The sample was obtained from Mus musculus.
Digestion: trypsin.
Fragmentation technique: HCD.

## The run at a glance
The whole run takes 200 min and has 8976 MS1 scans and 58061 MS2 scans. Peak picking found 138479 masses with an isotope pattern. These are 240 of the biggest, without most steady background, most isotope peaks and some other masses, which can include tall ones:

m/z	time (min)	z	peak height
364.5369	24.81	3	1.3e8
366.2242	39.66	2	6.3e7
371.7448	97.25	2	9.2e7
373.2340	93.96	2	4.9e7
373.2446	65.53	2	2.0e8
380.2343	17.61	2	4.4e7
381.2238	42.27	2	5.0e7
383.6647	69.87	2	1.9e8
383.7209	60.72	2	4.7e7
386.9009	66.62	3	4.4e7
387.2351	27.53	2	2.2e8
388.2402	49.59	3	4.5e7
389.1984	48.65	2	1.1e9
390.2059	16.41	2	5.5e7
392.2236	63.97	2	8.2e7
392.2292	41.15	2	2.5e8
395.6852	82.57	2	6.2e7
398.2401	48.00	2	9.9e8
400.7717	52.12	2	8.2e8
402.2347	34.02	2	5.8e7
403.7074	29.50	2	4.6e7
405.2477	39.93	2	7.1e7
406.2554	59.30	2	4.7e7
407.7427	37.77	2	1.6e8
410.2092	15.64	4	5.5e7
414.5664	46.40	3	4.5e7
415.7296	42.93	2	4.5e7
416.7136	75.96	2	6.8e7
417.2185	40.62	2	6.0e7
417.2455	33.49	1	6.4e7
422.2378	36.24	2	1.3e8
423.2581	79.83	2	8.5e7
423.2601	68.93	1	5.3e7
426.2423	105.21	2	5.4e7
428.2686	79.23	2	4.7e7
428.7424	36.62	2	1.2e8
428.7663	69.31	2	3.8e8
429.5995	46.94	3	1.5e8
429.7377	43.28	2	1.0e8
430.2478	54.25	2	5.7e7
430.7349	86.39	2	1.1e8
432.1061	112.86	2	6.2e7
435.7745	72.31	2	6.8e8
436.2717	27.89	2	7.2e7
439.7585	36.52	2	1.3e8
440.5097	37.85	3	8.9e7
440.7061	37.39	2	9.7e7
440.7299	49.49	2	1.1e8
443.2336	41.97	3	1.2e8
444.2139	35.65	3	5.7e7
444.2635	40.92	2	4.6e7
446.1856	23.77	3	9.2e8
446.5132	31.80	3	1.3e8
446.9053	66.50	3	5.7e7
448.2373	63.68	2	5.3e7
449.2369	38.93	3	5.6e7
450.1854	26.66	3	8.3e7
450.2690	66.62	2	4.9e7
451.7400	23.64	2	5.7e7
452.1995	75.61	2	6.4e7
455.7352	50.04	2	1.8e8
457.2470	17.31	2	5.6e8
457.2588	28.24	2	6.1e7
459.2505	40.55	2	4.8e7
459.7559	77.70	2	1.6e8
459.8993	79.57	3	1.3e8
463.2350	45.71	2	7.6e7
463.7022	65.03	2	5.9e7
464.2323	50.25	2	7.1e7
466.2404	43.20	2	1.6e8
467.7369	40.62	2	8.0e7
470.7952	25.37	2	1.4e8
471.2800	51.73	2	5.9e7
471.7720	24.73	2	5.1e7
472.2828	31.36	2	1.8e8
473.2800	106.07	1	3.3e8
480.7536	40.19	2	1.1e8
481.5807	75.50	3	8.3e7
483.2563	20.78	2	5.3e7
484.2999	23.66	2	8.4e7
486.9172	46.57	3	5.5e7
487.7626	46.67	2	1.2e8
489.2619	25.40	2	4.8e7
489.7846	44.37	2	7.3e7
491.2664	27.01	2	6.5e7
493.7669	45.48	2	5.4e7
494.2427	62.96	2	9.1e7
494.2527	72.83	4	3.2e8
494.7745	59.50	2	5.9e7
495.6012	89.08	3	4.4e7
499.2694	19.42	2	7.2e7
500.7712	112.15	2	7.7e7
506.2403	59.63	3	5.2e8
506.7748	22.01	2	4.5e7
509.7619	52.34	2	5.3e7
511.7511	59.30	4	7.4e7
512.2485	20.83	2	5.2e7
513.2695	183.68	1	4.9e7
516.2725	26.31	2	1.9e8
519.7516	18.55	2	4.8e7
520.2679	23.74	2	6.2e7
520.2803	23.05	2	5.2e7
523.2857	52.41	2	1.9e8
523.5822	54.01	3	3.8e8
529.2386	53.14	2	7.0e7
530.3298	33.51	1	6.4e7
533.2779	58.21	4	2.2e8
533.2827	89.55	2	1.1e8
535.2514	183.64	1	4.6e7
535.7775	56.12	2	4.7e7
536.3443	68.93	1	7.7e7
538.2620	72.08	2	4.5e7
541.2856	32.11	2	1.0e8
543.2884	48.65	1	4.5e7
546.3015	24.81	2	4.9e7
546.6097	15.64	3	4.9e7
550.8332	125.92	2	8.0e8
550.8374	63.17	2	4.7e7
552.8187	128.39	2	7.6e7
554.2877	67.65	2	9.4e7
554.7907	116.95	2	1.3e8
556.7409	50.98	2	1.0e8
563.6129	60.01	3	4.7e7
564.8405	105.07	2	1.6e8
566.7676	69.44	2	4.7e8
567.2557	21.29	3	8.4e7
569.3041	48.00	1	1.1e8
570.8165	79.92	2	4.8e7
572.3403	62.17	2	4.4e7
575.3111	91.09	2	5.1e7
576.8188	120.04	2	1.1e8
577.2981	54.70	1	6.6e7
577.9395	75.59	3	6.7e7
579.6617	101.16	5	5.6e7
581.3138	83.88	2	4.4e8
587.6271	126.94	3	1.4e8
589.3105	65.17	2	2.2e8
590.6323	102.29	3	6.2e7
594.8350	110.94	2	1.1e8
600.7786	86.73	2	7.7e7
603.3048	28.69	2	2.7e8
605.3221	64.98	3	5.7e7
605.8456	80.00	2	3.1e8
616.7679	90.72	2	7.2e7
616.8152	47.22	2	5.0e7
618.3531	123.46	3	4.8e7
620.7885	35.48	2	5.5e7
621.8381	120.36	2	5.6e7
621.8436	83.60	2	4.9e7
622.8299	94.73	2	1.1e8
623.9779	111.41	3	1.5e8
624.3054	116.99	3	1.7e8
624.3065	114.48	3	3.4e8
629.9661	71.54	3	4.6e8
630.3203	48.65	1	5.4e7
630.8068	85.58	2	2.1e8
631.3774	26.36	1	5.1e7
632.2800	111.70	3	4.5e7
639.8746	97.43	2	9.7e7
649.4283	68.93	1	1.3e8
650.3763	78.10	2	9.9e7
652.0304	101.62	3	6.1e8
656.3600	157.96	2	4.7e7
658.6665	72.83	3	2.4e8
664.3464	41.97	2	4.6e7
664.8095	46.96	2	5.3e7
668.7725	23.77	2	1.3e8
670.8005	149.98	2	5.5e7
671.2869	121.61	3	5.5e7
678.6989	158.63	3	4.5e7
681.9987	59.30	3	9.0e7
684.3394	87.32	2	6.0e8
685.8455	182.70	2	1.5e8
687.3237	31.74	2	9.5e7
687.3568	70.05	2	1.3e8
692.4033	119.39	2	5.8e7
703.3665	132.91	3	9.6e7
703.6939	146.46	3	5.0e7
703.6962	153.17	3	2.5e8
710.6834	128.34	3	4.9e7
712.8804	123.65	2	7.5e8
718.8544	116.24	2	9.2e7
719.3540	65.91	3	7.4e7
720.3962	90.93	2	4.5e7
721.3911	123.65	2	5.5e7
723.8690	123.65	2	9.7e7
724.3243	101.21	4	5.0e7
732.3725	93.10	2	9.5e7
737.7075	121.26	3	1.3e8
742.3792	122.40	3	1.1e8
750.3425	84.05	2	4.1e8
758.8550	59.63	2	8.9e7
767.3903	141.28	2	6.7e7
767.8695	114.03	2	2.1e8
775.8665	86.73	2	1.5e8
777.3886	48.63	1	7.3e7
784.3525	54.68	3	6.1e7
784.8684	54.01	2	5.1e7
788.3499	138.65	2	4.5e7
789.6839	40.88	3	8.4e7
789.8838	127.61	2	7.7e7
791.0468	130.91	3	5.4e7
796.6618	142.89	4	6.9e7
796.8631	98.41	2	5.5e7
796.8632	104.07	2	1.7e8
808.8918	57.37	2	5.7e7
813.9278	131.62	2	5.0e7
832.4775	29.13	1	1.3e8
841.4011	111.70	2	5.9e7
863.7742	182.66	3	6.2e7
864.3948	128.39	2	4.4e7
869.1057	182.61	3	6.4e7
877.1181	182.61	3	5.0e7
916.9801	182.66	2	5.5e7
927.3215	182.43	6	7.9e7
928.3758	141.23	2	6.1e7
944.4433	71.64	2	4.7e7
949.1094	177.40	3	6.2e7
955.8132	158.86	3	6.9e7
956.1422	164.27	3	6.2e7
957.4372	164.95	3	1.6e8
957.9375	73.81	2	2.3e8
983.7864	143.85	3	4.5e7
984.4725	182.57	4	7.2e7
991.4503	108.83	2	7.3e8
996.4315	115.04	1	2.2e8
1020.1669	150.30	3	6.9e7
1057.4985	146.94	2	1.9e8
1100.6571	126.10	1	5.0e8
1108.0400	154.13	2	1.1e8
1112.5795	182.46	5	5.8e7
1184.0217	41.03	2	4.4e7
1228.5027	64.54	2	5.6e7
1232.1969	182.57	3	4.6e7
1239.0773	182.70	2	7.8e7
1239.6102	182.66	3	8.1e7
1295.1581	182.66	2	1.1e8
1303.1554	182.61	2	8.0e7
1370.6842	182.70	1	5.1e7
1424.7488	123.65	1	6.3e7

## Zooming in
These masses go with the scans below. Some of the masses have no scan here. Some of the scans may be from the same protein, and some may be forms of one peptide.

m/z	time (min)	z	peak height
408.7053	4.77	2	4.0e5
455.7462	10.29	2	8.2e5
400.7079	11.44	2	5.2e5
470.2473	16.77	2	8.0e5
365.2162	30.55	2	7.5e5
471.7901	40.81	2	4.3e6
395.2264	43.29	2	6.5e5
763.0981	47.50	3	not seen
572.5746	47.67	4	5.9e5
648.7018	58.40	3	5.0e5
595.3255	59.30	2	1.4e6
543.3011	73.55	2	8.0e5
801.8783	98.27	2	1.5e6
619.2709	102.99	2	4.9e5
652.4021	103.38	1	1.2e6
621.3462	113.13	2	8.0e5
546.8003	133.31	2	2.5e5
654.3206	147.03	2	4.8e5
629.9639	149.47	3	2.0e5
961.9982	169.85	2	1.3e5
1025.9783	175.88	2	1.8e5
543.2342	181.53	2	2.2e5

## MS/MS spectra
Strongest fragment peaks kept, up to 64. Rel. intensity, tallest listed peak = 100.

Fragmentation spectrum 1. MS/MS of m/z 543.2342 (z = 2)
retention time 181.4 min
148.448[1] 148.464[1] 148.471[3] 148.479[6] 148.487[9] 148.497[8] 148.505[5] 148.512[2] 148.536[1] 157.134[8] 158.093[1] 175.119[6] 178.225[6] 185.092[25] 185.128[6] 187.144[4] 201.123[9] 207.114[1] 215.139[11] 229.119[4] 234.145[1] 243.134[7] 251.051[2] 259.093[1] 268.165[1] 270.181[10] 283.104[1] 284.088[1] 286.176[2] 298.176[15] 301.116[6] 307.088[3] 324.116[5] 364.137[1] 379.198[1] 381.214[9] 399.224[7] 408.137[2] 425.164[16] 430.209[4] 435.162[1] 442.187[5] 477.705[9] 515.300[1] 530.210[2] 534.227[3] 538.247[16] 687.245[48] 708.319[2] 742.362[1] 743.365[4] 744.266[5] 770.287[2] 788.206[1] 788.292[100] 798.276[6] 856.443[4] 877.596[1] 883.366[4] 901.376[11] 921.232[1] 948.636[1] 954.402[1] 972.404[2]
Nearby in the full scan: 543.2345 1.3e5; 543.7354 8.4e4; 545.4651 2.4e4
Candidate: [Acetyl]-AALTC[Methylthio]ITC[Methylthio]R
Reliability: 0.99
Runners-up: none
Fragment assignments:
- internal-AL-CO, 157.134
- y1-NH3+, 158.093
- y1+, 175.119
- b2+, 185.092
- internal-AL, 185.128
- internal-LT-CO, 187.144
- internal-LT, 215.139
- internal-TC[Methylthio], 251.051
- internal-ALT-H2O, 268.165
- a3+, 270.181
- internal-ALT, 286.176
- b3+, 298.176
- y2-NH3+, 307.088
- y2+, 324.116
- internal-LTC[Methylthio], 364.137
- b4-H2O+, 381.214
- b4+, 399.224
- y3-NH3+, 408.137
- y3+, 425.164
- y7-H2O++, 442.187
- y8-H2O++, 477.705
- b5-H2O+, 530.210
- parent-H2O++, 534.227
- y4+, 538.247
- y5+, 687.245
- y6-H2O+, 770.287
- y6+, 788.292
- y7-H2O+, 883.366
- y7+, 901.376
- y8-H2O+, 954.402
- y8+, 972.404

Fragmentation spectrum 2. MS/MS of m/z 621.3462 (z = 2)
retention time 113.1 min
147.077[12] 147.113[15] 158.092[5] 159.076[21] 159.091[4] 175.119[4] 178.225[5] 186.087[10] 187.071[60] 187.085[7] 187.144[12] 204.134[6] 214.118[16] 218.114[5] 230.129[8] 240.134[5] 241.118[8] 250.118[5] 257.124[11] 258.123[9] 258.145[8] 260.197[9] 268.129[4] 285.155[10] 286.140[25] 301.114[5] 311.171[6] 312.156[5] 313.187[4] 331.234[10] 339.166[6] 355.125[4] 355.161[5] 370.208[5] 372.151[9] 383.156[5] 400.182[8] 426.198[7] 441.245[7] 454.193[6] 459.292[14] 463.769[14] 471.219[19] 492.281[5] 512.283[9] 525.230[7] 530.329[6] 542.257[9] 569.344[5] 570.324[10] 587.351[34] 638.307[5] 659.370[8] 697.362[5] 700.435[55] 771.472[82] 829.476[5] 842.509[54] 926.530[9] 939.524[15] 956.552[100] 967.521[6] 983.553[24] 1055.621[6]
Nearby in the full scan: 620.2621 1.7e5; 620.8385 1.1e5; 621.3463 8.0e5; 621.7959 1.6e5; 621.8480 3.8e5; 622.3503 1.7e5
Candidate: DAVNAAIQQAIK
Reliability: 0.99
Runners-up: none
Fragment assignments:
- y1+, 147.113
- internal-NA-CO, 158.092
- a2+, 159.076
- internal-NA, 186.087
- b2+, 187.071
- internal-VN, 214.118
- internal-QQ, 257.124
- a3+, 258.145
- y2+, 260.197
- b3-H2O+, 268.129
- internal-AVN, 285.155
- b3+, 286.140
- internal-AIQ, 313.187
- y3+, 331.234
- internal-IQQ, 370.208
- b4-NH3+, 383.156
- b4+, 400.182
- internal-AIQQ, 441.245
- b5-NH3+, 454.193
- y4+, 459.292
- b5+, 471.219
- b6-NH3+, 525.230
- b6+, 542.257
- y5-NH3+, 570.324
- y5+, 587.351
- y6+, 700.435
- y7+, 771.472
- y8+, 842.509
- y9-NH3+, 939.524
- y9+, 956.552
- y10+, 1055.621
Another precursor seems to contribute: AWGPGLEGGIVGK (2+), giving y2+ 204.134, b2+ 258.123, y6+ 530.329, y7+ 659.370, y9+ 829.476, y10+ 926.530, y11+ 983.553

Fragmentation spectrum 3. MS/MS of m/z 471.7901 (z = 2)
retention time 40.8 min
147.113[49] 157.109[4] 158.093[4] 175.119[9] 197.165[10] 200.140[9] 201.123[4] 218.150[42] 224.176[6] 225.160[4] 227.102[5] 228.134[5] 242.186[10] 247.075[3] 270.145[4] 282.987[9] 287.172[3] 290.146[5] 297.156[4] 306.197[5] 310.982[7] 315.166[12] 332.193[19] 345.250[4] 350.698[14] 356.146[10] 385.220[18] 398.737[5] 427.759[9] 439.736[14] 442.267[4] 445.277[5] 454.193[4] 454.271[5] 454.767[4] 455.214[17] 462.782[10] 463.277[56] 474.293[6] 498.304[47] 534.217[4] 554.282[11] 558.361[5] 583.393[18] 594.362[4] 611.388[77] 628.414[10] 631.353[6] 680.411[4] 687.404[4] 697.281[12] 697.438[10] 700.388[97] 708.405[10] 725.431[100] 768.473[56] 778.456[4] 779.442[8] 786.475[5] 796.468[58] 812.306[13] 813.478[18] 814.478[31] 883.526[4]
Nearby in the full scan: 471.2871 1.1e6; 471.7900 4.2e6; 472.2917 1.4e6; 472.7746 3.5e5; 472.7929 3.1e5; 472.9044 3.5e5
Candidate: RVELLNAK
Reliability: 0.99
Runners-up: none
Fragment assignments:
- y1+, 147.113
- y2-H2O+, 200.140
- y2-NH3+, 201.123
- y2+, 218.150
- internal-LN, 228.134
- b5++, 306.197
- y3-NH3+, 315.166
- y3+, 332.193
- b3+, 385.220
- b7++, 398.737
- y4+, 445.277
- parent-H2O++, 462.782
- parent-NH3++, 463.277
- b4+, 498.304
- y5+, 558.361
- a5+, 583.393
- b5-NH3+, 594.362
- b5+, 611.388
- y6+, 687.404
- a6+, 697.438
- b6-NH3+, 708.405
- b6+, 725.431
- a7+, 768.473
- b7-H2O+, 778.456
- b7-NH3+, 779.442
- y7+, 786.475
- b7+, 796.468

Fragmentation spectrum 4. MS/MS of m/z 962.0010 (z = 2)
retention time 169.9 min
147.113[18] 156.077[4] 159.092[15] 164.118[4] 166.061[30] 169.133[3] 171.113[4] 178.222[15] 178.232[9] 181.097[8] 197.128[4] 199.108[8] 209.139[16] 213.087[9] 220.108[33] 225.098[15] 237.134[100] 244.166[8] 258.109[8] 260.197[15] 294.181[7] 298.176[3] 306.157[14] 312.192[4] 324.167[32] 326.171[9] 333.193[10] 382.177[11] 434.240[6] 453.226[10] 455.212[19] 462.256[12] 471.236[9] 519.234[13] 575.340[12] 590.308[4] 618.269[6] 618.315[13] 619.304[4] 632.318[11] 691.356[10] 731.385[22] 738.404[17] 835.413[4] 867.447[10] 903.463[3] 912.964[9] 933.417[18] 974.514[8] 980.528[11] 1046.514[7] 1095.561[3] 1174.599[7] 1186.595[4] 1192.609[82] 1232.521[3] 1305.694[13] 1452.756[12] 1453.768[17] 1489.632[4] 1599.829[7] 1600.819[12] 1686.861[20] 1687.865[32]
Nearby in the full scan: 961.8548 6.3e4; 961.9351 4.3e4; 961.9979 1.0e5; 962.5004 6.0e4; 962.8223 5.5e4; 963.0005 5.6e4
Candidate: VHSFFIPDIEYLSDLK
Reliability: 0.99
Runners-up: none
Fragment assignments:
- y1+, 147.113
- a2+, 209.139
- internal-PD, 213.087
- internal-HS, 225.098
- b2+, 237.134
- y2+, 260.197
- b3-H2O+, 306.157
- b3+, 324.167
- internal-IPD, 326.171
- internal-SFF, 382.177
- b4-H2O+, 453.226
- internal-PDIE, 455.212
- y4+, 462.256
- b4+, 471.236
- internal-HSFF, 519.234
- y5+, 575.340
- b6+, 731.385
- y6+, 738.404
- y7+, 867.447
- y15-H2O++, 903.463
- y8+, 980.528
- y9+, 1095.561
- y10-H2O+, 1174.599
- y10+, 1192.609
- y11+, 1305.694
- y12+, 1452.756
- y12+ M+1, 1453.768
- y13+, 1599.829
- y13+ M+1, 1600.819
- y14+, 1686.861
- y14+ M+1, 1687.865

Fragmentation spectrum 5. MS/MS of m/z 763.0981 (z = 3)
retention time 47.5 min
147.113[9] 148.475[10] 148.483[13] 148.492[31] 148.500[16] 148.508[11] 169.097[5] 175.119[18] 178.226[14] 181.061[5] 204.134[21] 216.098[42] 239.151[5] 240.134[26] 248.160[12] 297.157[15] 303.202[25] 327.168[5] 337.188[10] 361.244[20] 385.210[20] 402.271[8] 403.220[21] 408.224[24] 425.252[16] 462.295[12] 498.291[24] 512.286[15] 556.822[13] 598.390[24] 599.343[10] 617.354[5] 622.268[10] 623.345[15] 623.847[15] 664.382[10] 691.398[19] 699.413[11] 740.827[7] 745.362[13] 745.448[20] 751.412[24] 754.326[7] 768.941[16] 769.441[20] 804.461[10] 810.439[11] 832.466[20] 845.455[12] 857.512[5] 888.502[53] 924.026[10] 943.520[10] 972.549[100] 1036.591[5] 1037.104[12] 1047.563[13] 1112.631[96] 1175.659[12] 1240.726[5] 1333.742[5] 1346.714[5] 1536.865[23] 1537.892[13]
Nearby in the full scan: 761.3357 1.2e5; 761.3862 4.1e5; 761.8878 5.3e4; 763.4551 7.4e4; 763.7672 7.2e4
Candidate: SQKPAPAAPAQKPGTSTAPVVVGK
Reliability: 0.99
Runners-up: none
Fragment assignments:
- y1+, 147.113
- internal-PA, 169.097
- y2+, 204.134
- b2+, 216.098
- internal-APA, 240.134
- internal-PAQ, 297.157
- y3+, 303.202
- b3-NH3+, 327.168
- internal-PAPA, 337.188
- y4+, 402.271
- internal-PAPAA, 408.224
- internal-QKPA, 425.252
- b5+, 512.286
- y12++, 556.822
- y6+, 598.390
- y22+++, 691.398
- b8+, 751.412
- y16++, 768.941
- y16++ M+1, 769.441
- y17++, 804.461
- b18++, 845.455
- y9+, 857.512
- y19++, 888.502
- y20++, 924.026
- b20++, 943.520
- y21++, 972.549
- y22++, 1036.591
- b11+, 1047.563
- y12+, 1112.631
- b12+, 1175.659
- y13+, 1240.726
- y16+, 1536.865

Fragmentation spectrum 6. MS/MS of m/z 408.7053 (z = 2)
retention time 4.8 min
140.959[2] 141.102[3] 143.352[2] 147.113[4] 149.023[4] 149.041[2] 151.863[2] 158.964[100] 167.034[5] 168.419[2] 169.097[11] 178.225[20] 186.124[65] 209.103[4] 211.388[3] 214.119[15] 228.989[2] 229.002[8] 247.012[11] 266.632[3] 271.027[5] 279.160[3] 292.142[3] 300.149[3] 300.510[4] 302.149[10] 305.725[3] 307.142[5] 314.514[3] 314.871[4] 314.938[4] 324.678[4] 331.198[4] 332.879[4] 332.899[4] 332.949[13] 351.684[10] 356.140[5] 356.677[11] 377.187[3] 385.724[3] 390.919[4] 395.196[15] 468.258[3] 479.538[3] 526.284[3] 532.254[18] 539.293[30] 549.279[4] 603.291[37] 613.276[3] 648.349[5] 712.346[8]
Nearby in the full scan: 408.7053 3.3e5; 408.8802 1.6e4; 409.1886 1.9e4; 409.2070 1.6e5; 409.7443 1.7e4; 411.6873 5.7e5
Candidate: NVAHM[Oxidation]TK
Reliability: 0.99
Runners-up: none
Fragment assignments:
- y1+, 147.113
- a2+, 186.124
- b2+, 214.119
- y4++, 266.632
- y5++, 302.149
- y3-CH4SO+, 331.198
- y6++, 351.684
- internal-AHM[Oxidation], 356.140
- y3-H2O+, 377.187
- y3+, 395.196
- y4-CH4SO+, 468.258
- y4+, 532.254
- y5-CH4SO+, 539.293
- y5+, 603.291

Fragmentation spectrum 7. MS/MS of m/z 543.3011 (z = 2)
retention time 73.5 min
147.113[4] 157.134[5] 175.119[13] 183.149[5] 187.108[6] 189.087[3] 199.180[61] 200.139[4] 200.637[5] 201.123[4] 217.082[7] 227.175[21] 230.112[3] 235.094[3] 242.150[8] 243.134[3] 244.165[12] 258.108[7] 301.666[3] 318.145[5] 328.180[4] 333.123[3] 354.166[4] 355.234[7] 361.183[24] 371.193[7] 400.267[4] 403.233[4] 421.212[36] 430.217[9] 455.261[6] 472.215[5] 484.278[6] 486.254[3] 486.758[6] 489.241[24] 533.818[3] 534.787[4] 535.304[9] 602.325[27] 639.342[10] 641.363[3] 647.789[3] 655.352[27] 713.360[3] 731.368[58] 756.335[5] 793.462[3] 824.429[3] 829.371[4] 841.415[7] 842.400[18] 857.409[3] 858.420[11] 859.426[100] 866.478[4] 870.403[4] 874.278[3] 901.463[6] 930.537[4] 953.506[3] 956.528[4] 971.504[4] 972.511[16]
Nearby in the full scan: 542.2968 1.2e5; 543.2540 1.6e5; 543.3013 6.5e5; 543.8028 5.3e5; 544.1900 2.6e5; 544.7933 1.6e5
Candidate: LLQELQGER
Reliability: 0.99
Runners-up: none
Fragment assignments:
- y1+, 175.119
- a2+, 199.180
- b2+, 227.175
- internal-QE-CO, 230.112
- internal-LQ, 242.150
- internal-EL, 243.134
- internal-QE, 258.108
- y5++, 301.666
- b3+, 355.234
- y3+, 361.183
- internal-LQE, 371.193
- y7-H2O++, 421.212
- y7++, 430.217
- y4-NH3+, 472.215
- b4+, 484.278
- y8++, 486.758
- y4+, 489.241
- parent-NH3++, 534.787
- y5+, 602.325
- y6-H2O+, 713.360
- y6+, 731.368
- y7-H2O+, 841.415
- y7-NH3+, 842.400
- y7+, 859.426
- y8+, 972.511

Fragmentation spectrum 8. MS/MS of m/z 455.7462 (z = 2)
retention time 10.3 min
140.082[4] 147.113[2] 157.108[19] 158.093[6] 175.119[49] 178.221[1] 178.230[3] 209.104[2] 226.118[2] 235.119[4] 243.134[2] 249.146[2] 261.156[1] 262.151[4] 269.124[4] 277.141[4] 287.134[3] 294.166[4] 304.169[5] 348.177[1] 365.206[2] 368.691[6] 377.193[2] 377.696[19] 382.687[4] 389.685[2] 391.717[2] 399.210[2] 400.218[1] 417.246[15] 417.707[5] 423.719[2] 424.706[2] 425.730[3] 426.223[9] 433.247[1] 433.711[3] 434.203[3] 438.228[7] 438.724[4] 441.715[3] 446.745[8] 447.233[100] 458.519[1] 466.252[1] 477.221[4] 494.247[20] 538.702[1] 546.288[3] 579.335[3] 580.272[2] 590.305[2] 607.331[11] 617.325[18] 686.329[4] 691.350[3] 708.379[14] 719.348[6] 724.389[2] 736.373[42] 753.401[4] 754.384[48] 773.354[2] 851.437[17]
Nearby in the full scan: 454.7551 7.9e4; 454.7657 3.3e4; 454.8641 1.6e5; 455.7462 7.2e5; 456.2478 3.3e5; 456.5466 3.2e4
Candidate: RHAELER
Reliability: 0.99
Runners-up: none
Fragment assignments:
- y1-H2O+, 157.108
- y1-NH3+, 158.093
- y1+, 175.119
- internal-HA, 209.104
- internal-EL, 243.134
- b2-NH3+, 277.141
- y2-NH3+, 287.134
- b2+, 294.166
- b5++, 304.169
- b3-NH3+, 348.177
- b3+, 365.206
- b6++, 368.691
- y6++, 377.696
- y3-NH3+, 400.218
- y3+, 417.246
- parent-H2O++, 446.745
- parent-NH3++, 447.233
- a4+, 466.252
- b4-NH3+, 477.221
- b4+, 494.247
- y4+, 546.288
- a5+, 579.335
- b5-NH3+, 590.305
- b5+, 607.331
- y5+, 617.325
- a6+, 708.379
- b6-NH3+, 719.348
- b6+, 736.373
- y6+, 754.384

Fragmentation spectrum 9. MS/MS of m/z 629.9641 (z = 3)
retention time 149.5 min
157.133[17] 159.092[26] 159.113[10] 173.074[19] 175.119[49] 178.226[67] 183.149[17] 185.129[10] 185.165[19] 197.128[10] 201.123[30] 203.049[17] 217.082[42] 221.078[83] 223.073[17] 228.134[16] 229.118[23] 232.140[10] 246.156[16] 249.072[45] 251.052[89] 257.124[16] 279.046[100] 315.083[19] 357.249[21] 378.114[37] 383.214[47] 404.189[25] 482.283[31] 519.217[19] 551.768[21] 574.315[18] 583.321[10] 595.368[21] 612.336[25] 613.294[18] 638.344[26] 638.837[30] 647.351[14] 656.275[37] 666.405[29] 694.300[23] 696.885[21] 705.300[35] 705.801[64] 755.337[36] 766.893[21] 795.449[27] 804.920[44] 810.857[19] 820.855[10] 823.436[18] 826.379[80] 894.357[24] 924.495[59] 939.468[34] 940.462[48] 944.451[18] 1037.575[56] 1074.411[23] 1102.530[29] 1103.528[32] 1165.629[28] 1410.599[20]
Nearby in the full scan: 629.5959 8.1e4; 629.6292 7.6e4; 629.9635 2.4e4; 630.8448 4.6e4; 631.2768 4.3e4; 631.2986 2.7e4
Candidate: C[Methylthio]ESEVQQLEEALVHAR via the M+1 peak
Reliability: 0.99
Runners-up: none
Fragment assignments:
- y1+, 175.119
- y2+, 246.156
- a2+, 251.052
- b2+, 279.046
- y3+, 383.214
- y4+, 482.283
- y10-H2O++, 574.315
- y10++, 583.321
- y5+, 595.368
- y11-H2O++, 638.344
- y11-NH3++, 638.837
- y11++, 647.351
- y6+, 666.405
- y12++, 696.885
- y7+, 795.449
- y14++, 804.920
- y8+, 924.495
- y9+, 1037.575
- y10+, 1165.629

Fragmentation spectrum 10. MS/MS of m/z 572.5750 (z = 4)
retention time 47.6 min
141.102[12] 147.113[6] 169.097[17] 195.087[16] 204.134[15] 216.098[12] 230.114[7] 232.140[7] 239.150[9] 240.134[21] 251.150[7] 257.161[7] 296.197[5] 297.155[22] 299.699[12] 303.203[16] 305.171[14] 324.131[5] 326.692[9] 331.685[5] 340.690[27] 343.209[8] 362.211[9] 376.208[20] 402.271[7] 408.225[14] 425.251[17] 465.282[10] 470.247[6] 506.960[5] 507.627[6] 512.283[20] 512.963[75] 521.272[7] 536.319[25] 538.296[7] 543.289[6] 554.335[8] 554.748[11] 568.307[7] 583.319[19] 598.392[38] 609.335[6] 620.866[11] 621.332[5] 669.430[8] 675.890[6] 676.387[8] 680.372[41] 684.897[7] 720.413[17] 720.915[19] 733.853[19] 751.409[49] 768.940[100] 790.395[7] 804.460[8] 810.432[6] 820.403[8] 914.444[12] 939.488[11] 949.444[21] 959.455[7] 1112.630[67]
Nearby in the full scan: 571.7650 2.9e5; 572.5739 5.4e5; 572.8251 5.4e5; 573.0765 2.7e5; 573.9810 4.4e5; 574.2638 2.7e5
Same neutral mass as scan 5, in a different charge state and at about the same time. Recurring here: that scan's y1+, y2+, y3+, y4+, y6+, y12+, y16++ and y17++.
Candidate: SQKPAPAAPAQKPGTSTAPVVVGK
Reliability: 0.99
Runners-up: none
Fragment assignments:
- internal-PA-CO, 141.102
- y1+, 147.113
- internal-PA, 169.097
- y2+, 204.134
- b2+, 216.098
- internal-APA, 240.134
- internal-QK, 257.161
- internal-PVV, 296.197
- internal-PAQ, 297.155
- y6++, 299.699
- y3+, 303.203
- b6++, 305.171
- b7-H2O++, 331.685
- b7++, 340.690
- b8++, 376.208
- y4+, 402.271
- internal-PAPAA, 408.225
- internal-QKPA, 425.251
- b5+, 512.283
- y16+++, 512.963
- y6+, 598.392
- b6+, 609.335
- y13++, 620.866
- y7+, 669.430
- y14-H2O++, 675.890
- y14-NH3++, 676.387
- b7+, 680.372
- y14++, 684.897
- y15++, 720.413
- y15++ M+1, 720.915
- b8+, 751.409
- y16++, 768.940
- y17++, 804.460
- y12+, 1112.630

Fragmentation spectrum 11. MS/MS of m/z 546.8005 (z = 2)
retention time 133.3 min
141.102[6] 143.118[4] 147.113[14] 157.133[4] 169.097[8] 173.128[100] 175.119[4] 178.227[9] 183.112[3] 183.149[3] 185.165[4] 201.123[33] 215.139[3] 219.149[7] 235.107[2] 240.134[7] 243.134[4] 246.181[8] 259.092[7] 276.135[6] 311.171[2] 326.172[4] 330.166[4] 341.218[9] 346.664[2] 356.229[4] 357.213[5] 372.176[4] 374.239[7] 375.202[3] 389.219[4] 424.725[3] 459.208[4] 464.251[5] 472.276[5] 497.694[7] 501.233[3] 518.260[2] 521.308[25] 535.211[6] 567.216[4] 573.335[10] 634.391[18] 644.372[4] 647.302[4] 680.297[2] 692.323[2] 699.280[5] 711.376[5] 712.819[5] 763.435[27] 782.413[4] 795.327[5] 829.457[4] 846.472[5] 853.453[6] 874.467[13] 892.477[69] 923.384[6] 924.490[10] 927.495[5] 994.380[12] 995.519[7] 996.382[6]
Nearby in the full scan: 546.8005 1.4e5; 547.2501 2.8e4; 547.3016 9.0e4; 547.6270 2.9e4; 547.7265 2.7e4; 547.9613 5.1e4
Candidate: SLEELFQVK
Reliability: 0.99
Runners-up: none
Fragment assignments:
- y1+, 147.113
- a2+, 173.128
- b2-H2O+, 183.112
- b2+, 201.123
- internal-LE-CO, 215.139
- internal-LE, 243.134
- y2+, 246.181
- internal-EE, 259.092
- internal-FQ, 276.135
- b3+, 330.166
- y3-H2O+, 356.229
- y3-NH3+, 357.213
- internal-LEE, 372.176
- y3+, 374.239
- internal-FQV, 375.202
- internal-LFQ, 389.219
- b4+, 459.208
- internal-ELFQ, 518.260
- y4+, 521.308
- y5+, 634.391
- y6+, 763.435
- y7-H2O+, 874.467
- y7+, 892.477

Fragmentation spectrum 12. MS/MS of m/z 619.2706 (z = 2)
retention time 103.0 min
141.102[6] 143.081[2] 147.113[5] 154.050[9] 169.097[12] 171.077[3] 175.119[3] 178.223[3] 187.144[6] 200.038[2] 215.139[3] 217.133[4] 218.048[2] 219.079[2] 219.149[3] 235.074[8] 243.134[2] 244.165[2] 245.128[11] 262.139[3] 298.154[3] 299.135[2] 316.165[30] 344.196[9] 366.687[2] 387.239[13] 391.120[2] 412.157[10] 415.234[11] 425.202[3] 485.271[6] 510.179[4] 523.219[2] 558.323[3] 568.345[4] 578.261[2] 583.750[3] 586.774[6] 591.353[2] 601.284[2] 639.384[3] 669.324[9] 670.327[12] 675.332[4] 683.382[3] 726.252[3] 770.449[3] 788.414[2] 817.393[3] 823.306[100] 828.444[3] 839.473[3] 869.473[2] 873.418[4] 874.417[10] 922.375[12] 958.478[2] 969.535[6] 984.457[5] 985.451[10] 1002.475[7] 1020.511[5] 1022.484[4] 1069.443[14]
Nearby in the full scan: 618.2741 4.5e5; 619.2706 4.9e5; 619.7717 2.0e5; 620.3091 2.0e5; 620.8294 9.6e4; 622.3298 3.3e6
Candidate: APFVPTDEC[Methylthio]GR
Reliability: 0.99
Runners-up: none
Fragment assignments:
- a2+, 141.102
- b2+, 169.097
- y1+, 175.119
- internal-PF-CO, 217.133
- internal-PF, 245.128
- b3-H2O+, 298.154
- b3+, 316.165
- internal-PFV, 344.196
- a4+, 387.239
- y7++, 412.157
- b4+, 415.234
- y4+, 510.179
- y10++, 583.750
- y6+, 726.252
- y7+, 823.306
- y8+, 922.375
- y9+, 1069.443

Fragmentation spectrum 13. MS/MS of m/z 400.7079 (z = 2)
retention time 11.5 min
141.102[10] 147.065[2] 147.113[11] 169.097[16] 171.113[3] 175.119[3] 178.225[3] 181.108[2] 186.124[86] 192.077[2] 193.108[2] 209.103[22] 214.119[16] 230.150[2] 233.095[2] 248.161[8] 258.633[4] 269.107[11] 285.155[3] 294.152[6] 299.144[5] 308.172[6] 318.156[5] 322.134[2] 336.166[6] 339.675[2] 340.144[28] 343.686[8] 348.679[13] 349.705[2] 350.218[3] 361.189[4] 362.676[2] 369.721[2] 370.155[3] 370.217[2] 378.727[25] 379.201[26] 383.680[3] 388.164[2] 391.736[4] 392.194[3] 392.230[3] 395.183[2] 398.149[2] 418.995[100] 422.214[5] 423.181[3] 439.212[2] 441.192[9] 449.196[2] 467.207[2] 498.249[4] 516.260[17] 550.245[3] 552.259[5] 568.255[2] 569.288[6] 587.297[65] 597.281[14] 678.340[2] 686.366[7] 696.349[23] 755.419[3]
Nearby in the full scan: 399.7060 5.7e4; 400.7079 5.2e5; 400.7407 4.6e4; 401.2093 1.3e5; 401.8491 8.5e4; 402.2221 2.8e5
Against scan 6, this peptide measures about 15.99 Da lighter. Recurring here: that scan's b2+ and y1+. Moved by the same mass, divided by the ion's charge: scan 6's y3+ to 379.201, y4+ to 516.260, y4++ to 258.633, y5+ to 587.297, y5++ to 294.152.
Candidate: NVAHMTK
Reliability: 0.99
Runners-up: none
Fragment assignments:
- y1+, 147.113
- internal-VA, 171.113
- internal-AH-CO, 181.108
- a2+, 186.124
- internal-AH, 209.103
- b2+, 214.119
- y2-H2O+, 230.150
- internal-MT, 233.095
- y2+, 248.161
- y4++, 258.633
- internal-HM, 269.107
- b3+, 285.155
- y5++, 294.152
- internal-VAH, 308.172
- internal-AHM, 340.144
- y6++, 343.686
- y3-H2O+, 361.189
- internal-HMT, 370.155
- y3+, 379.201
- parent-NH3++, 392.194
- b4+, 422.214
- internal-VAHM, 439.212
- internal-AHMT, 441.192
- y4-H2O+, 498.249
- y4+, 516.260
- y5-H2O+, 569.288
- y5+, 587.297
- y6+, 686.366

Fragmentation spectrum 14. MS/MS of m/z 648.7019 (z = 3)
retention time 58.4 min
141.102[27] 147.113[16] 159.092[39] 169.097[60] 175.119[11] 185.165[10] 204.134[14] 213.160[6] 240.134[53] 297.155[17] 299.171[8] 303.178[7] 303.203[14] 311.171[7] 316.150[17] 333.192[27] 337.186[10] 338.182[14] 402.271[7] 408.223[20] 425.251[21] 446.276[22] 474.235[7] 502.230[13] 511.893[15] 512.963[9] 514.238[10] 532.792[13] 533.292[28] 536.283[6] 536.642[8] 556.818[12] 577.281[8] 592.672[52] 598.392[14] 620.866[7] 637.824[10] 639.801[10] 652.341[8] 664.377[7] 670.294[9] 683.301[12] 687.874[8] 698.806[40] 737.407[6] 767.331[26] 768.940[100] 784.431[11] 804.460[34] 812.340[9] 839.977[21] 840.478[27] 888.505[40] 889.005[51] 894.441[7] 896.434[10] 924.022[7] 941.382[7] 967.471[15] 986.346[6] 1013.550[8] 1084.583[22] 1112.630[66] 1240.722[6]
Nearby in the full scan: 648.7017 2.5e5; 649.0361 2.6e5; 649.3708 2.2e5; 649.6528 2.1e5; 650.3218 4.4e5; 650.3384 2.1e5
Compared with scan 10, the neutral mass is about 343.19 Da lighter. Recurring here: scan 10's y2+, y3+, y4+, y6+, y12+, y13++, y16++ and y17++. Shifted by that mass: that scan's b5+ to 169.097 (b2+ here), b7+ to 337.186 (b4+ here), b8+ to 408.223 (b5+ here).
Candidate: PAPAAPAQKPGTSTAPVVVGK
Reliability: 0.99
Runners-up: none
Fragment assignments:
- a2+, 141.102
- y1+, 147.113
- b2+, 169.097
- y2+, 204.134
- internal-APA, 240.134
- internal-PAQ, 297.155
- y3+, 303.203
- internal-APAA, 311.171
- b4+, 337.186
- y4+, 402.271
- b5+, 408.223
- internal-PAQK, 425.251
- internal-PAAPAQ, 536.283
- y12++, 556.818
- y19+++, 592.672
- y6+, 598.392
- y13++, 620.866
- y16++, 768.940
- y17++, 804.460
- y18++, 839.977
- y9-NH3+, 840.478
- y19++, 888.505
- y19++ M+1, 889.005
- y20++, 924.022
- y12+, 1112.630
- y13+, 1240.722

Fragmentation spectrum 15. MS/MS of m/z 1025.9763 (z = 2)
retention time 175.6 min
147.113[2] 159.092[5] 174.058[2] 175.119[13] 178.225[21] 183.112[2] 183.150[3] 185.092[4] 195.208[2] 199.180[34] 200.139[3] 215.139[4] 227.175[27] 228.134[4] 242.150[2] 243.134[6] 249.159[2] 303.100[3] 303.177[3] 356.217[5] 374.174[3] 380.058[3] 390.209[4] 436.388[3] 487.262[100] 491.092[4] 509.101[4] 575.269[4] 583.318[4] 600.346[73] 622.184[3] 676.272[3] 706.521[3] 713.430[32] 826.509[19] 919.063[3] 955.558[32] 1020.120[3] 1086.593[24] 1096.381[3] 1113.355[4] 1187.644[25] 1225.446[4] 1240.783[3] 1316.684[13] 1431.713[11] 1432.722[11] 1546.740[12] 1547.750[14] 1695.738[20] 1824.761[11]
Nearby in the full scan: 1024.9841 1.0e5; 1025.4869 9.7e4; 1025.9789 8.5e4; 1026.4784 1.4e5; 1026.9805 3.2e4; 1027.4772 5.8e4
Candidate: ILEC[Methylthio]DDETMELILPSGAR
Reliability: 0.99
Runners-up: none
Fragment assignments:
- y1+, 175.119
- internal-PS, 185.092
- a2+, 199.180
- internal-LE-CO, 215.139
- b2+, 227.175
- internal-LE, 243.134
- y3+, 303.177
- b3+, 356.217
- internal-MEL, 374.174
- internal-C[Methylthio]DD, 380.058
- y4+, 390.209
- y5+, 487.262
- internal-EC[Methylthio]DD, 509.101
- y6-NH3+, 583.318
- y6+, 600.346
- y7+, 713.430
- y8+, 826.509
- y9+, 955.558
- y10+, 1086.593
- y11+, 1187.644
- b10+, 1225.446
- y12+, 1316.684
- y13+, 1431.713
- y13+ M+1, 1432.722
- y14+, 1546.740
- y14+ M+1, 1547.750
- y15+, 1695.738

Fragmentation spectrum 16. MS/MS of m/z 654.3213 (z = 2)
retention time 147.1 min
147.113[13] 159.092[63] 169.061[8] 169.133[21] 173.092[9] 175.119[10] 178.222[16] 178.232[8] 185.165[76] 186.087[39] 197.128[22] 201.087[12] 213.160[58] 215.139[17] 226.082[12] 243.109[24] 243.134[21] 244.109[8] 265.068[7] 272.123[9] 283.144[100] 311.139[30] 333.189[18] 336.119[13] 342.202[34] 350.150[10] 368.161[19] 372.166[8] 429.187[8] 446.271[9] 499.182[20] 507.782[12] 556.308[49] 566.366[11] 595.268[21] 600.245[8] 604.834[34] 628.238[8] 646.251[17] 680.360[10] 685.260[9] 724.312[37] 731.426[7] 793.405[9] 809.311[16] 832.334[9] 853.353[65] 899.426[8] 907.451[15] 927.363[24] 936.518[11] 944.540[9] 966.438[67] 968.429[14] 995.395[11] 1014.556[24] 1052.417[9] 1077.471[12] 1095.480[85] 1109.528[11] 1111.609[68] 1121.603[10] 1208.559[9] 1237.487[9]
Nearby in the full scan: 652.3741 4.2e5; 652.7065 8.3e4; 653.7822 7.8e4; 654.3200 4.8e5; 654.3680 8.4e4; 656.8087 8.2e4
Candidate: VLELEEC[Methylthio]LGTR
Reliability: 0.99
Runners-up: none
Fragment assignments:
- y1+, 175.119
- a2+, 185.165
- b2+, 213.160
- y3+, 333.189
- b3+, 342.202
- y4+, 446.271
- y5+, 595.268
- y6+, 724.312
- y7+, 853.353
- y8+, 966.438
- y9-H2O+, 1077.471
- y9+, 1095.480
- y10+, 1208.559

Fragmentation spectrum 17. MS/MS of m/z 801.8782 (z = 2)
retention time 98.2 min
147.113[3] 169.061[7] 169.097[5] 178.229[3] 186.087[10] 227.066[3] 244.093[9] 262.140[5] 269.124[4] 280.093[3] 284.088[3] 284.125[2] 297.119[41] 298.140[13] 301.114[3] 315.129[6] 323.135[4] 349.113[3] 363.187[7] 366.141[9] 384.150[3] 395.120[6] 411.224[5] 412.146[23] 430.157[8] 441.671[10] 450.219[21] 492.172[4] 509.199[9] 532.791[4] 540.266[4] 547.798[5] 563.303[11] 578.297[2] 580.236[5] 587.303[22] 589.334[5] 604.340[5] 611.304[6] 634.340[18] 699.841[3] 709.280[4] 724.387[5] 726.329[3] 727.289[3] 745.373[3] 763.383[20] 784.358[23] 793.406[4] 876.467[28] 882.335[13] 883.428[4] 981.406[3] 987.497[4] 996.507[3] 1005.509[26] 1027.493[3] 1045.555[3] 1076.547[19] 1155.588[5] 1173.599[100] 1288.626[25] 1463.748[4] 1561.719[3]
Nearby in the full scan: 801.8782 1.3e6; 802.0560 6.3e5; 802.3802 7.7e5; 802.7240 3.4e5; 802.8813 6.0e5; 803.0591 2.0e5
Candidate: EGQDPAELEALSTDK
Reliability: 0.99
Runners-up: none
Fragment assignments:
- y1+, 147.113
- b2-H2O+, 169.061
- internal-PA, 169.097
- internal-GQ, 186.087
- internal-QD, 244.093
- y2+, 262.140
- internal-DPA, 284.125
- b3-H2O+, 297.119
- internal-PAE, 298.140
- internal-GQD, 301.114
- b3+, 315.129
- y3+, 363.187
- internal-PAEL, 411.224
- b4-H2O+, 412.146
- b4+, 430.157
- y4+, 450.219
- b5-H2O+, 509.199
- internal-PAELE, 540.266
- y5+, 563.303
- y11-H2O++, 578.297
- b6-H2O+, 580.236
- y11++, 587.303
- internal-PAELEA, 611.304
- y6+, 634.340
- y13-H2O++, 699.841
- b7-H2O+, 709.280
- b7+, 727.289
- y7-H2O+, 745.373
- y7+, 763.383
- y8+, 876.467
- y9-H2O+, 987.497
- y9+, 1005.509
- y10+, 1076.547
- y11-H2O+, 1155.588
- y11+, 1173.599
- y12+, 1288.626

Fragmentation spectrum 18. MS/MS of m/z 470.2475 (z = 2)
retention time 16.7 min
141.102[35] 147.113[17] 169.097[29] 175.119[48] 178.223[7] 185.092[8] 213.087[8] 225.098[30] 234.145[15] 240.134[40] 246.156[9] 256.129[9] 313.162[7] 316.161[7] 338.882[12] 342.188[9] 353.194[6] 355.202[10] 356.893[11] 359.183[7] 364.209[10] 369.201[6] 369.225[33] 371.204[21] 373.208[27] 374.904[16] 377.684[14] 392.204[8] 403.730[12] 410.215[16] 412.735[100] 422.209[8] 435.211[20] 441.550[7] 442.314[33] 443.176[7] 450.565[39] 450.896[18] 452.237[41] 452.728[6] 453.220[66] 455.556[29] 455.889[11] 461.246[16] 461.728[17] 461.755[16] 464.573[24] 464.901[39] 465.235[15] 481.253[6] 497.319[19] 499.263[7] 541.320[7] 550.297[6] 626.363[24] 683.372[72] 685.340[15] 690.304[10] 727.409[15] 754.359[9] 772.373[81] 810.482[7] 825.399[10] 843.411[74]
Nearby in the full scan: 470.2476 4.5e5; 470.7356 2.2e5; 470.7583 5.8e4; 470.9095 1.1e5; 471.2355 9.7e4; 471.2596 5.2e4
Candidate: DPTEKPPR
Reliability: 0.99
Runners-up: none
Fragment assignments:
- y1+, 175.119
- a2+, 185.092
- b2+, 213.087
- y6-H2O++, 355.202
- y6++, 364.209
- y3+, 369.225
- y7-H2O++, 403.730
- y7++, 412.735
- b4+, 443.176
- parent-H2O++, 461.246
- y4+, 497.319
- y5+, 626.363
- y6+, 727.409

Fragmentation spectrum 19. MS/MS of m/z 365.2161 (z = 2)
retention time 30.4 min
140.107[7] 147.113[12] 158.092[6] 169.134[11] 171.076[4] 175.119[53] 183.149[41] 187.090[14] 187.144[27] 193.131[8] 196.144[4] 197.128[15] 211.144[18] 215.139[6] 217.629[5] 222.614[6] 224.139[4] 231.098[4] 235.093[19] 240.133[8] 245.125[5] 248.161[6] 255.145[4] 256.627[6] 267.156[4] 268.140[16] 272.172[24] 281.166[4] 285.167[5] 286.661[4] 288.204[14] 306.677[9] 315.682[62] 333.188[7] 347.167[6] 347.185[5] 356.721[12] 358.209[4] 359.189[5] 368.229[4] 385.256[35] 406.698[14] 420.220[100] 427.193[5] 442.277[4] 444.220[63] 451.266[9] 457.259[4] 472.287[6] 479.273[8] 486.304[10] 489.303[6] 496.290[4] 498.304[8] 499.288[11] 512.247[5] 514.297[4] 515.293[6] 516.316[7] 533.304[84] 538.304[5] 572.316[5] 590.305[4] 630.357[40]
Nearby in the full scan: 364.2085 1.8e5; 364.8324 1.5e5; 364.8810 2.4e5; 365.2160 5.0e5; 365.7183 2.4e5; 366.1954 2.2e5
Candidate: VPLSASR
Reliability: 0.99
Runners-up: none
Fragment assignments:
- y1-NH3+, 158.092
- a2+, 169.134
- y1+, 175.119
- internal-PL-CO, 183.149
- b2+, 197.128
- internal-PL, 211.144
- y2-NH3+, 245.125
- y5++, 267.156
- y6-H2O++, 306.677
- y6++, 315.682
- y3+, 333.188
- y4+, 420.220
- y5-H2O+, 515.293
- y5+, 533.304
- y6+, 630.357

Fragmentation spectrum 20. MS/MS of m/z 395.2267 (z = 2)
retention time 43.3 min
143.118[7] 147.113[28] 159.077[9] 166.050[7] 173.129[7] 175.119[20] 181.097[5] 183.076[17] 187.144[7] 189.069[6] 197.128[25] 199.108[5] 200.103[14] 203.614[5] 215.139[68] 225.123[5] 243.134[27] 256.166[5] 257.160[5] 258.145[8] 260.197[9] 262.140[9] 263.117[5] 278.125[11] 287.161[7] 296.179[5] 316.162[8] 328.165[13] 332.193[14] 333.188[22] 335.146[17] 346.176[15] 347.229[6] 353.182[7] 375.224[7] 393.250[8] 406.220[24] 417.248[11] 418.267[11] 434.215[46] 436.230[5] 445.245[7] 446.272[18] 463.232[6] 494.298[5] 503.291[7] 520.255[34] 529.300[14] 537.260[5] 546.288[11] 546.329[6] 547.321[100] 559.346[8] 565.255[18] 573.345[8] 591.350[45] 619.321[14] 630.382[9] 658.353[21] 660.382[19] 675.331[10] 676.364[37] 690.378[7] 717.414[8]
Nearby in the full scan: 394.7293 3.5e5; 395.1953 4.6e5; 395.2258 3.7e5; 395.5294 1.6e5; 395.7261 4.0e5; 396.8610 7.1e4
Candidate: LETLSAR
Reliability: 0.90
Runners-up: none
Fragment assignments:
- y1+, 175.119
- a2+, 215.139
- b2-H2O+, 225.123
- b2+, 243.134
- y3-NH3+, 316.162
- y3+, 333.188
- y4+, 446.272
- y5+, 547.321
- y6-H2O+, 658.353
- y6+, 676.364

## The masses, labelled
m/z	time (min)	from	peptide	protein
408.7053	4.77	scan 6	NVAHM[Oxidation]TK	Znf622
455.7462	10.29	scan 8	RHAELER	Znf622
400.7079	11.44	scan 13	NVAHMTK	Znf622
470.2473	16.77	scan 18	DPTEKPPR	Znf622
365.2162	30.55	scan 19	VPLSASR	Kifc1
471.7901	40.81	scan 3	RVELLNAK	Znf622
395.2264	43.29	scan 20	LETLSAR	Kifc1
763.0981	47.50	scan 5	SQKPAPAAPAQKPGTSTAPVVVGK	a variant or close relative of Kifc1
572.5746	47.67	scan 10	SQKPAPAAPAQKPGTSTAPVVVGK	a variant or close relative of Kifc1
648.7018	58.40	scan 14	PAPAAPAQKPGTSTAPVVVGK	a variant or close relative of Kifc1
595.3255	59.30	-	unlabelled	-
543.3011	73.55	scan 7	LLQELQGER	Kifc1
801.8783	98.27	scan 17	EGQDPAELEALSTDK	Znf622
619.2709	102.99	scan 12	APFVPTDEC[Methylthio]GR	Znf622
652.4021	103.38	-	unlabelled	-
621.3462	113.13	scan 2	DAVNAAIQQAIK	Znf622
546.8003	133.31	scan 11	SLEELFQVK	Cgnl1
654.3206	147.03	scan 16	VLELEEC[Methylthio]LGTR	Kifc1
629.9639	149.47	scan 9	C[Methylthio]ESEVQQLEEALVHAR via the M+1 peak	Cgnl1
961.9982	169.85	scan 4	VHSFFIPDIEYLSDLK	Znf622
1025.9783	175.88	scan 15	ILEC[Methylthio]DDETMELILPSGAR	Znf622
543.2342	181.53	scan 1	[Acetyl]-AALTC[Methylthio]ITC[Methylthio]R	Znf622

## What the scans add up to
- Scans 1, 2, 3, 4, 6, 8, 12, 13, 15, 17 and 18: 10 peptides of Cytoplasmic 60S subunit biogenesis factor ZNF622 (Znf622, Q91VY9). These scans cover residues 2-10, 92-98, 107-114, 128-139, 149-159, 171-178, 266-288 and 357-389 of its 476 residues.
- Scans 5, 7, 10, 14, 16, 19 and 20: 6 peptides of Kinesin-like protein KIFC1 (Kifc1, Q9QWT9) or of its close relatives.
- Scans 9 and 11: 2 peptides of Cingulin-like protein 1 (Cgnl1, Q6AW69). These scans cover residues 678-686 and 865-880 of its 1297 residues.